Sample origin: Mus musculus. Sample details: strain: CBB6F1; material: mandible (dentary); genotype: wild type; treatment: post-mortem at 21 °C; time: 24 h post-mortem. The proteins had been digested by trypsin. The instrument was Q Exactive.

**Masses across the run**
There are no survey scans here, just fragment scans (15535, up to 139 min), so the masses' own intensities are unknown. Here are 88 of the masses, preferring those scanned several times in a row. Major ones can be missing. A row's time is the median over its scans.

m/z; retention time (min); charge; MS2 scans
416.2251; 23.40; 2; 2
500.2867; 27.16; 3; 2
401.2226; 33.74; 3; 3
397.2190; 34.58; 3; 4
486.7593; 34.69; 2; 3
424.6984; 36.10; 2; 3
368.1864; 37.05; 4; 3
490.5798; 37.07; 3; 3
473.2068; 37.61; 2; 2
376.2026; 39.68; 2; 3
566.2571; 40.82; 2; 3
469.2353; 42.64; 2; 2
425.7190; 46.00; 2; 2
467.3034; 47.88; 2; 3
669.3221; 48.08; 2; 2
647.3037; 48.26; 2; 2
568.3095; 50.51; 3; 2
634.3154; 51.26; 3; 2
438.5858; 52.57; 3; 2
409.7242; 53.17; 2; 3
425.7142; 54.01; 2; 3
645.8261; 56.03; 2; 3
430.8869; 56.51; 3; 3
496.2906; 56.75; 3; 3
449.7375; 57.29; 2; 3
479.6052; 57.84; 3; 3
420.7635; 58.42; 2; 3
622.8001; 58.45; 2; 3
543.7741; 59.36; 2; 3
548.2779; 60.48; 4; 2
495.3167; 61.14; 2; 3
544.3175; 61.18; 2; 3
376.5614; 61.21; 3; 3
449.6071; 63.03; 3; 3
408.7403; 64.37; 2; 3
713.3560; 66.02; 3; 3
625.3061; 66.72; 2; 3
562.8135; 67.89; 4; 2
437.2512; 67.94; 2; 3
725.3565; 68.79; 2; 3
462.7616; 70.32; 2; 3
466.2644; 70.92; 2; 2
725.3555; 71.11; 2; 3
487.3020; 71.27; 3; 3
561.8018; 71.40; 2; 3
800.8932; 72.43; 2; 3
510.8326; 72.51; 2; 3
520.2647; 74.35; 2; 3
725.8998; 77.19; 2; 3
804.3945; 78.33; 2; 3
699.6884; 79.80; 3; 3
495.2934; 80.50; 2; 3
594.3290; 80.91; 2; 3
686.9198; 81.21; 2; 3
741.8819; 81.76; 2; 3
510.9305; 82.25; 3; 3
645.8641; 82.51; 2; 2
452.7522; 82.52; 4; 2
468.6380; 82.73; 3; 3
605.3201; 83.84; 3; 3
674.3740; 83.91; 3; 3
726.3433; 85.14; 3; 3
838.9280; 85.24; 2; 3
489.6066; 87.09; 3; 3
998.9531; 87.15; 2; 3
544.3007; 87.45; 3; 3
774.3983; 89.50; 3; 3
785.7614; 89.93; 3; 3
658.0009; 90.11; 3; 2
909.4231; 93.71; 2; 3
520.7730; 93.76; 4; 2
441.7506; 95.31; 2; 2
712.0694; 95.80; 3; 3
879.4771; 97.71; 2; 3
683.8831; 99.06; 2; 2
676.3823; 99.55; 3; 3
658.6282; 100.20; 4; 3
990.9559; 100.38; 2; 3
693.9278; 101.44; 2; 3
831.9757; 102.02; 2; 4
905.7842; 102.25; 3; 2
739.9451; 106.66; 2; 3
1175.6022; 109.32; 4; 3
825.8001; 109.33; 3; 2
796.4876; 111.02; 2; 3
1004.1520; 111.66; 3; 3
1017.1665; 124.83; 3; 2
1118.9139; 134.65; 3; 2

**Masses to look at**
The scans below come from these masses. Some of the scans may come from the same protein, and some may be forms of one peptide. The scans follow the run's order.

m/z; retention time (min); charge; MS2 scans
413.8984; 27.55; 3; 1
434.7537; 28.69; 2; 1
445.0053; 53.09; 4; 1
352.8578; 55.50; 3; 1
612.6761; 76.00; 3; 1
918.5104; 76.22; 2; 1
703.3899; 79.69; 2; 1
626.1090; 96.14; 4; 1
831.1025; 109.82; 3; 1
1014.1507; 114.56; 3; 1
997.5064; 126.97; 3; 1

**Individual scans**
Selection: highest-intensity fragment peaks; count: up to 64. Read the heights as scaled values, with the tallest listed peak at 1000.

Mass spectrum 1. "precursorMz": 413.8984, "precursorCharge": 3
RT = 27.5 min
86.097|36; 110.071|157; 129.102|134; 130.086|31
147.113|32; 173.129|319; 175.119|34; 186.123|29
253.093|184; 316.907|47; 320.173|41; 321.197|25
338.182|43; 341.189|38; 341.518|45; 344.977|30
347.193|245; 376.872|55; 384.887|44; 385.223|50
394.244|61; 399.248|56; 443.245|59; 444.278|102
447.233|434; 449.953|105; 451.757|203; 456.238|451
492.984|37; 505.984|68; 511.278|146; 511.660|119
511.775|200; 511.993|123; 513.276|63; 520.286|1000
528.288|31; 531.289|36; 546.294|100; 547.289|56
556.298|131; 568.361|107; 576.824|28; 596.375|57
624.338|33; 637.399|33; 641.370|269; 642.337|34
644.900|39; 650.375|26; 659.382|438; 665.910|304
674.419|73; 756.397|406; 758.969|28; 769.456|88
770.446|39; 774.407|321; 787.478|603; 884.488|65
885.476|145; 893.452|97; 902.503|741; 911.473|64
Possible identities:
* SLHDKLRQDK - 99%
Explained peaks: 520.29 [y8++], 902.50 [y7+], 787.48 [y6+], 659.38 [y5+], 173.13 [a2+], 641.37 [y5-H2O+], 347.19 [y8+++], 451.76 [y7++], 511.78 [y8-NH3++], 253.09 [int. HD], 110.07 [immonium H], 511.28 [y8-H2O++], 885.48 [y7-NH3+], 129.10 [y1-H2O+], 546.29 [y4+], 884.49 [y7-H2O+], 513.28 [int. LRQD], 394.24 [y6++], 443.25 [y7-NH3++], 547.29 [b9++], 385.22 [y9+++ M+1], 384.89 [y9+++], 338.18 [b3+], 320.17 [b3-H2O+], 770.45 [y6-NH3+], 86.10 [immonium L/I], 147.11 [y1+], 130.09 [y1-NH3+], 528.29 [y4-H2O+], 576.82 [y9++]

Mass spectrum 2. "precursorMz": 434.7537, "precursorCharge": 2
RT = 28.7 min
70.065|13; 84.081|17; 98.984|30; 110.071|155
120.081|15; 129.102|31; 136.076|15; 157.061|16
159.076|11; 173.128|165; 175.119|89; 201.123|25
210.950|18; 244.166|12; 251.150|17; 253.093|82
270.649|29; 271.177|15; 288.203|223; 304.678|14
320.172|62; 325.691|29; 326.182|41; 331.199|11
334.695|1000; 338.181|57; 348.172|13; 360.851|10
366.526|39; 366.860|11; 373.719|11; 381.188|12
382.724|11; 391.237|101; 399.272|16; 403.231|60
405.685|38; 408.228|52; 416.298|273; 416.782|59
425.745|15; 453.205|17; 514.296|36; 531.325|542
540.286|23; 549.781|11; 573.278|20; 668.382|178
Against scan 1, the neutral mass is about 371.18 Da lighter. The peaks in common include scan 1's b3+. Shifted by that mass, divided by the ion's charge: that scan's y4+ to 175.12 (y1+ here), y5+ to 288.20 (y2+ here), y6+ to 416.30 (y3+ here), y7+ to 531.33 (y4+ here), y8++ to 334.70 (y5++ here).
Possible identities:
* SLHDKLR - 99%
Explained peaks: 334.70 [y5++], 531.33 [y4+], 416.30 [y3+], 288.20 [y2+], 668.38 [y5+], 173.13 [a2+], 110.07 [immonium H], 391.24 [y6++], 175.12 [y1+], 253.09 [int. HD], 320.17 [b3-H2O+], 338.18 [b3+], 326.18 [y5-NH3++], 514.30 [y4-NH3+], 325.69 [y5-H2O++], 201.12 [b2+], 84.08 [immonium K-NH3], 453.21 [b4+], 251.15 [int. LH], 399.27 [y3-NH3+], 271.18 [y2-NH3+], 425.75 [prec-H2O++], 381.19 [int. HDK], 382.72 [y6-NH3++]

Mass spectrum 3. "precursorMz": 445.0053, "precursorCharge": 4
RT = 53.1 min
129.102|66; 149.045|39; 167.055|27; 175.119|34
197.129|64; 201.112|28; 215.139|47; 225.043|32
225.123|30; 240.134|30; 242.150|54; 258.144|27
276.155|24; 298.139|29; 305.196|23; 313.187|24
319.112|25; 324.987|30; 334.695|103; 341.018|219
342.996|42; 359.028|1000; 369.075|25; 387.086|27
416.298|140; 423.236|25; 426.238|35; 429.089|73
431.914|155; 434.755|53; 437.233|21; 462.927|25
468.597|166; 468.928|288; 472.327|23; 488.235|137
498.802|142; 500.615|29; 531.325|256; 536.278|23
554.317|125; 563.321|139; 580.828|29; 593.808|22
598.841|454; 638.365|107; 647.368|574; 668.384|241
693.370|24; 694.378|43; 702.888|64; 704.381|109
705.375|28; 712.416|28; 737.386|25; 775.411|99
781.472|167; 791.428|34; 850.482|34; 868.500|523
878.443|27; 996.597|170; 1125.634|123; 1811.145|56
Against scan 2, the neutral mass is about 908.50 Da heavier. The peaks in common include scan 2's y1+, y3+, y4+, y5+ and y5++.
Possible identities:
* EIIQPAEKSLHDKLR - 99%
Explained peaks: 647.37 [y11++], 868.50 [y7+], 598.84 [y10++], 531.33 [y4+], 668.38 [y5+], 996.60 [y8+], 781.47 [y6+], 431.91 [y11+++], 498.80 [y8++], 416.30 [y3+], 563.32 [y9++], 554.32 [y9-H2O++], 1125.63 [y9+], 638.37 [y11-H2O++], 334.70 [y5++], 702.89 [y12-NH3++], 242.15 [int. IQ], 434.76 [y7++], 215.14 [a2+], 426.24 [y7-NH3++], 175.12 [y1+], 850.48 [y7-H2O+], 225.12 [b2-H2O+], 240.13 [int. EK-H2O], 298.14 [int. PAE], 258.14 [int. EK]

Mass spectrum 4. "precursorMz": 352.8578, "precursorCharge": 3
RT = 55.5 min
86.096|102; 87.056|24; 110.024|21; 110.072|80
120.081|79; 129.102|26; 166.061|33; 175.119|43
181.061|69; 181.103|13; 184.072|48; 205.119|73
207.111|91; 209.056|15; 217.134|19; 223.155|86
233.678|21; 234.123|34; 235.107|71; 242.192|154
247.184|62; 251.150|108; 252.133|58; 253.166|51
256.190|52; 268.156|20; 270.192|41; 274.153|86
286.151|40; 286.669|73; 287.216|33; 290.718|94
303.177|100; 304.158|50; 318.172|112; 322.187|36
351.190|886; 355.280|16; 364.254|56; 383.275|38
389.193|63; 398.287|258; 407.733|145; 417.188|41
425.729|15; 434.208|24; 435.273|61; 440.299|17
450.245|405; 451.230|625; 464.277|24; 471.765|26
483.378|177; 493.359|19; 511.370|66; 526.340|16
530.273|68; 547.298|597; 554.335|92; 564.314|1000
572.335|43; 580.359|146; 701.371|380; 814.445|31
Possible identities:
* NGAIHIFRE - 99%
Explained peaks: 564.31 [y4+], 351.19 [y5++], 451.23 [y3+], 701.37 [y5+], 407.73 [y6++], 251.15 [int. IH], 86.10 [immonium L/I], 223.16 [int. IH-CO], 110.07 [immonium H], 120.08 [immonium F], 435.27 [int. AIHI], 304.16 [y2+], 286.15 [y2-H2O+], 322.19 [int. AIH], 471.77 [y8++], 434.21 [y3-NH3+], 87.06 [a1+]

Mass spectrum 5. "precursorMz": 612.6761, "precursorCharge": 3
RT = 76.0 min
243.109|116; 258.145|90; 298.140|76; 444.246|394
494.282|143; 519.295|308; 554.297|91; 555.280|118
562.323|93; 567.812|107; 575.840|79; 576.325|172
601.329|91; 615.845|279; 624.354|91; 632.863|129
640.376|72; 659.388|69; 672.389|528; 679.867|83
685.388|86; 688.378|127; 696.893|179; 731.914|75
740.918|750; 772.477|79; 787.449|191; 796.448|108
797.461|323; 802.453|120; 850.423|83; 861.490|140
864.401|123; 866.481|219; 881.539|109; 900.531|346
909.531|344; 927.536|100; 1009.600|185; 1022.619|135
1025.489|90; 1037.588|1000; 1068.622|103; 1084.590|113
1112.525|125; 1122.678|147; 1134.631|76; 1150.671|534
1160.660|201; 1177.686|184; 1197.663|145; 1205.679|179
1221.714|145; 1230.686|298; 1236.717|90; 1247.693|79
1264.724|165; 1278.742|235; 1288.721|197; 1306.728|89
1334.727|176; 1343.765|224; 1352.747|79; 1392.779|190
Compared with scan 4, the neutral mass is about 779.45 Da heavier. Moved by the same mass, divided by the ion's charge: that scan's y3+ to 1230.69 (y10+ here), y4+ to 1343.77 (y11+ here), y5++ to 740.92 (y12++ here), y6++ to 797.46 (y13++ here), y8++ to 861.49 (y15++ here).
Possible identities:
* NGAIHIFREIIQPAEK - 99%
Explained peaks: 740.92 [y12++], 672.39 [y11++], 444.25 [y4+], 797.46 [y13++], 1230.69 [y10+], 615.85 [y10++], 1343.77 [y11+], 1392.78 [b12+], 696.89 [b12++], 576.33 [b10++], 1264.72 [b11+], 861.49 [y15++], 632.86 [b11++], 688.38 [b12-NH3++], 555.28 [y5-NH3+], 243.11 [b3+], 567.81 [b10-NH3++], 624.35 [b11-NH3++], 554.30 [y5-H2O+], 1236.72 [a11+], 258.15 [y2-H2O+], 685.39 [y6+], 1247.69 [b11-NH3+], 298.14 [int. PAE], 731.91 [y12-H2O++]

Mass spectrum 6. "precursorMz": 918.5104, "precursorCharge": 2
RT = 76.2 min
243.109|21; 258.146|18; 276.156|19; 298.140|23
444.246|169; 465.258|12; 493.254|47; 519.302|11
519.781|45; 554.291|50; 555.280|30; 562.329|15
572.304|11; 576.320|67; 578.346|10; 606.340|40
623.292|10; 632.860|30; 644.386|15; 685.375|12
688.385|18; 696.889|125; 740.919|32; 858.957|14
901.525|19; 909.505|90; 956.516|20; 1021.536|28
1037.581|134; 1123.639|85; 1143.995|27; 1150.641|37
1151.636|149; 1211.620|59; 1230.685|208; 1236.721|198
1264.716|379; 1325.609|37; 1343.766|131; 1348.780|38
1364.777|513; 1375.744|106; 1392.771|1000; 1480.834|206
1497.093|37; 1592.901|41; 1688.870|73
The same neutral mass as scan 5, at another charge and at about the same time. Shared peaks include scan 5's b11+, b11++, b12+, b12++, y4+, y10+, y11+ and y12++.
Possible identities:
* NGAIHIFREIIQPAEK - 99%
Explained peaks: 1392.77 [b12+], 1364.78 [a12+], 1264.72 [b11+], 1230.69 [y10+], 1480.83 [y12+], 1236.72 [a11+], 444.25 [y4+], 1151.64 [b10+], 1343.77 [y11+], 696.89 [b12++], 1375.74 [b12-NH3+], 909.51 [b8+], 1123.64 [a10+], 576.32 [b10++], 554.29 [y5-H2O+], 493.25 [b5+], 519.78 [b9++], 606.34 [b6+], 740.92 [y12++], 555.28 [y5-NH3+], 632.86 [b11++], 1021.54 [b9-NH3+], 298.14 [int. PAE], 243.11 [b3+], 276.16 [y2+], 688.39 [b12-NH3++], 258.15 [y2-H2O+], 465.26 [a5+], 572.30 [y5+], 578.35 [a6+]

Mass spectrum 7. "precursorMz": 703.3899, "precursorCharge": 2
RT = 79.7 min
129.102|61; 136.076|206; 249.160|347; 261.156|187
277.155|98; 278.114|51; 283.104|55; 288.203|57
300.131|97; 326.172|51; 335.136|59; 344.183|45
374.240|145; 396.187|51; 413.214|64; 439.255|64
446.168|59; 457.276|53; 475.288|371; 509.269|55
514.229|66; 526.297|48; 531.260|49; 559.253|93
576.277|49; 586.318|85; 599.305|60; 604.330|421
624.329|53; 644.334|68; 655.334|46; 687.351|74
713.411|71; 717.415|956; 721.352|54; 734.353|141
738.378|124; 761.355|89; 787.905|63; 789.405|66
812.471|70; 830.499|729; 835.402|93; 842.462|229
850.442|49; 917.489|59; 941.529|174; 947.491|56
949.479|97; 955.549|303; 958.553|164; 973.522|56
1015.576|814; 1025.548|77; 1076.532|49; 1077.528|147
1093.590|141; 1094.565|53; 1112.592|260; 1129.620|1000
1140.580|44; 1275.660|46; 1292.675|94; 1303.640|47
Possible identities:
* LYNGQILETIGGK - 99%
Explained peaks: 1129.62 [y11+], 717.42 [y7+], 1015.58 [y10+], 830.50 [y8+], 604.33 [y6+], 475.29 [y5+], 249.16 [a2+], 1112.59 [y11-NH3+], 136.08 [immonium Y], 261.16 [y3+], 941.53 [y9-NH3+], 958.55 [y9+], 374.24 [y4+], 277.16 [b2+], 300.13 [int. NGQ], 1292.68 [y12+], 559.25 [b5-NH3+], 586.32 [y6-H2O+], 413.21 [int. NGQI], 129.10 [y1-H2O+], 335.14 [int. YNG], 457.28 [y5-H2O+], 326.17 [int. LET-H2O], 278.11 [int. YN], 576.28 [b5+], 1275.66 [y12-NH3+], 344.18 [int. LET]

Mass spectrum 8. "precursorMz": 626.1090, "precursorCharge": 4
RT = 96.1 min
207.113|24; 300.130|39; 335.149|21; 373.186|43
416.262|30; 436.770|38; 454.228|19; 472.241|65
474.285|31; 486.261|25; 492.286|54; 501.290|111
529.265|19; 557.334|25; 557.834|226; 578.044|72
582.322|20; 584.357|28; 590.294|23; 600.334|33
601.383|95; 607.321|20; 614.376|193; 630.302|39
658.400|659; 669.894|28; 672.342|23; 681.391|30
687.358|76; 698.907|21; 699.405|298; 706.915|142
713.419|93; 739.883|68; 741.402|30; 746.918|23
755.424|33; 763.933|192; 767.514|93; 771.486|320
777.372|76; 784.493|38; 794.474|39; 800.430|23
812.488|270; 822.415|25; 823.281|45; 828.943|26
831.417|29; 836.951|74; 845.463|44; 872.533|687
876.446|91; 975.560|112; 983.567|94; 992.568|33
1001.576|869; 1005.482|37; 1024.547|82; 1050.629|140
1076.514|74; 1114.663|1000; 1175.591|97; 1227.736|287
Possible identities:
* VKVGLSDLYNGQILETIGGKQLR - 99%
Explained peaks: 1114.66 [y10+], 1001.58 [y9+], 872.53 [y8+], 658.40 [y6+], 771.49 [y7+], 699.41 [b7+], 1227.74 [y11+], 812.49 [b8+], 557.83 [y10++], 614.38 [y11++], 763.93 [y14++], 706.92 [y13++], 975.56 [b9+], 501.29 [y9++], 601.38 [y5+], 983.57 [y9-H2O+], 836.95 [y15-NH3++], 492.29 [y9-H2O++], 845.46 [y15++], 794.47 [b8-H2O+], 300.13 [int. NGQ], 436.77 [y8++], 784.49 [a8+], 755.42 [y14-NH3++], 681.39 [b7-H2O+], 416.26 [y3+], 669.89 [y12-NH3++], 584.36 [y5-NH3+]

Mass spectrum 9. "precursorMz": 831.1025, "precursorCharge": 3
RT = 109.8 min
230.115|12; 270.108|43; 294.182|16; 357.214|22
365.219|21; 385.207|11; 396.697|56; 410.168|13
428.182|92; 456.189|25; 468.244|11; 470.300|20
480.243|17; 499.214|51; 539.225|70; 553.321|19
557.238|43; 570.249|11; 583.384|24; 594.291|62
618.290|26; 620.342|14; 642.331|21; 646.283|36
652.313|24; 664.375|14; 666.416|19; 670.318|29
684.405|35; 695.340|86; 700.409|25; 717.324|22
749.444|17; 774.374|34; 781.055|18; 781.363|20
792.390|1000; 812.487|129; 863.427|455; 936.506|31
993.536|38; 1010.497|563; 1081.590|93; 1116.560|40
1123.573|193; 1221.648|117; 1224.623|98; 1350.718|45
Possible identities:
* LKDLLTQPGDWTLFAPTNDAFK - 99%
Explained peaks: 792.39 [y7+], 1010.50 [y9+], 863.43 [y8+], 1123.57 [y10+], 812.49 [b7+], 1224.62 [y11+], 1081.59 [b10+], 695.34 [y6+], 594.29 [y5+], 396.70 [y7++], 499.21 [int. PTNDA], 1350.72 [b12-H2O+], 557.24 [int. PGDWT], 270.11 [int. PGD], 1116.56 [y20-H2O++], 646.28 [int. PTNDAF], 774.37 [y7-H2O+], 670.32 [int. PGDWTL], 456.19 [int. PGDW], 583.38 [b5+], 357.21 [b3+], 365.22 [y3+], 470.30 [b4+], 666.42 [b6-H2O+], 480.24 [y4+], 294.18 [y2+], 230.12 [int. TQ]

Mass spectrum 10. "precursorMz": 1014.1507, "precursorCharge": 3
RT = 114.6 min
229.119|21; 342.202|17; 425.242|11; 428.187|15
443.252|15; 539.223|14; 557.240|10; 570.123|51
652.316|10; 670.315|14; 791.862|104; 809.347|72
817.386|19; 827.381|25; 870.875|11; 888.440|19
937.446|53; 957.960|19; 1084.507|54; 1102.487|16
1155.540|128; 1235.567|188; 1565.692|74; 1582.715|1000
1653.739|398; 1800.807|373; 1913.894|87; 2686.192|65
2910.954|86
Possible identities:
* DLLTQPGDWTLFAPTNDAFKGMTSEER - 90%
Explained peaks: 1582.72 [y14+], 1653.74 [y15+], 1800.81 [y16+], 1235.57 [y22++], 1155.54 [y10+], 791.86 [y14++], 1913.89 [y17+], 1565.69 [y14-NH3+], 809.35 [y7+], 1084.51 [y9+], 937.45 [y8+], 827.38 [y15++], 229.12 [b2+], 342.20 [b3+], 443.25 [b4+], 670.32 [int. PGDWTL], 425.24 [b4-H2O+]

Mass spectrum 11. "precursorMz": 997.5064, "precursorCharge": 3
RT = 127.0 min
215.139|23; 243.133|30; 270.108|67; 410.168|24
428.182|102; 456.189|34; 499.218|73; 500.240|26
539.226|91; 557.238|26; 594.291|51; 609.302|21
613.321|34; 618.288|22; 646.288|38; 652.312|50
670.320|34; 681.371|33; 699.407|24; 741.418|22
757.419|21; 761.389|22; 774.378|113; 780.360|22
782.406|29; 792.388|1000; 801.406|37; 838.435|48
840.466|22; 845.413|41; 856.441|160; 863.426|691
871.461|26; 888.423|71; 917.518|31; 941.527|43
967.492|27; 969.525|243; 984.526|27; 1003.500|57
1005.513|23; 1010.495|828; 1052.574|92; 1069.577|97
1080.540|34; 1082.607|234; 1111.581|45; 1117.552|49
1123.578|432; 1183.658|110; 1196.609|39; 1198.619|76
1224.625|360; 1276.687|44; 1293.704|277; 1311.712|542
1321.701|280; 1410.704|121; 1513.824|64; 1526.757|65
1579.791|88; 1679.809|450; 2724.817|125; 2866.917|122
Against scan 9, this peptide measures about 499.21 Da heavier. The peaks in common include scan 9's y5+, y7+, y8+, y9+, y10+ and y11+. Moved by the same mass: that scan's b3+ to 856.44 (b8+ here), b4+ to 969.53 (b9+ here), b5+ to 1082.61 (b10+ here), b7+ to 1311.71 (b12+ here).
Possible identities:
* LEAADLKDLLTQPGDWTLFAPTNDAFK - 99%
Explained peaks: 792.39 [y7+], 1010.50 [y9+], 863.43 [y8+], 1311.71 [b12+], 1679.81 [y15+], 1123.58 [y10+], 1224.63 [y11+], 1293.70 [b12-H2O+], 969.53 [b9+], 1082.61 [b10+], 856.44 [b8+], 1410.70 [y12+], 774.38 [y7-H2O+], 1183.66 [b11+], 499.22 [int. PTNDA], 270.11 [int. PGD], 594.29 [y5+], 838.44 [b8-H2O+], 941.53 [a9+], 845.41 [y8-H2O+], 646.29 [int. PTNDAF], 613.32 [b6+], 670.32 [int. PGDWTL], 456.19 [int. PGDW], 243.13 [b2+], 782.41 [b15-NH3++], 557.24 [int. PGDWT], 500.24 [b5+], 215.14 [a2+], 741.42 [b7+]

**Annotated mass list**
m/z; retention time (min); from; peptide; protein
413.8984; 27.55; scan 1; SLHDKLRQDK; Postn
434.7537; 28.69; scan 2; SLHDKLR; Postn
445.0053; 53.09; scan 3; EIIQPAEKSLHDKLR; Postn
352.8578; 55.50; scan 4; NGAIHIFRE; Postn
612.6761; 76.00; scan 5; NGAIHIFREIIQPAEK; Postn
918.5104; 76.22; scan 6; NGAIHIFREIIQPAEK; Postn
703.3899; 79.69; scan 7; LYNGQILETIGGK; Postn
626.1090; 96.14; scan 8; VKVGLSDLYNGQILETIGGKQLR; Postn
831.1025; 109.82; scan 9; LKDLLTQPGDWTLFAPTNDAFK; Postn
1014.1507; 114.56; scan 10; DLLTQPGDWTLFAPTNDAFKGMTSEER; Postn
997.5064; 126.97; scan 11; LEAADLKDLLTQPGDWTLFAPTNDAFK; Postn

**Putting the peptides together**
- Scans 1, 2, 3, 4, 5, 6, 7, 8, 9, 10 and 11: 10 peptides of Periostin (Postn, Q62009). These scans cover residues 438-460, 484-509 and 518-551 of its 838 residues.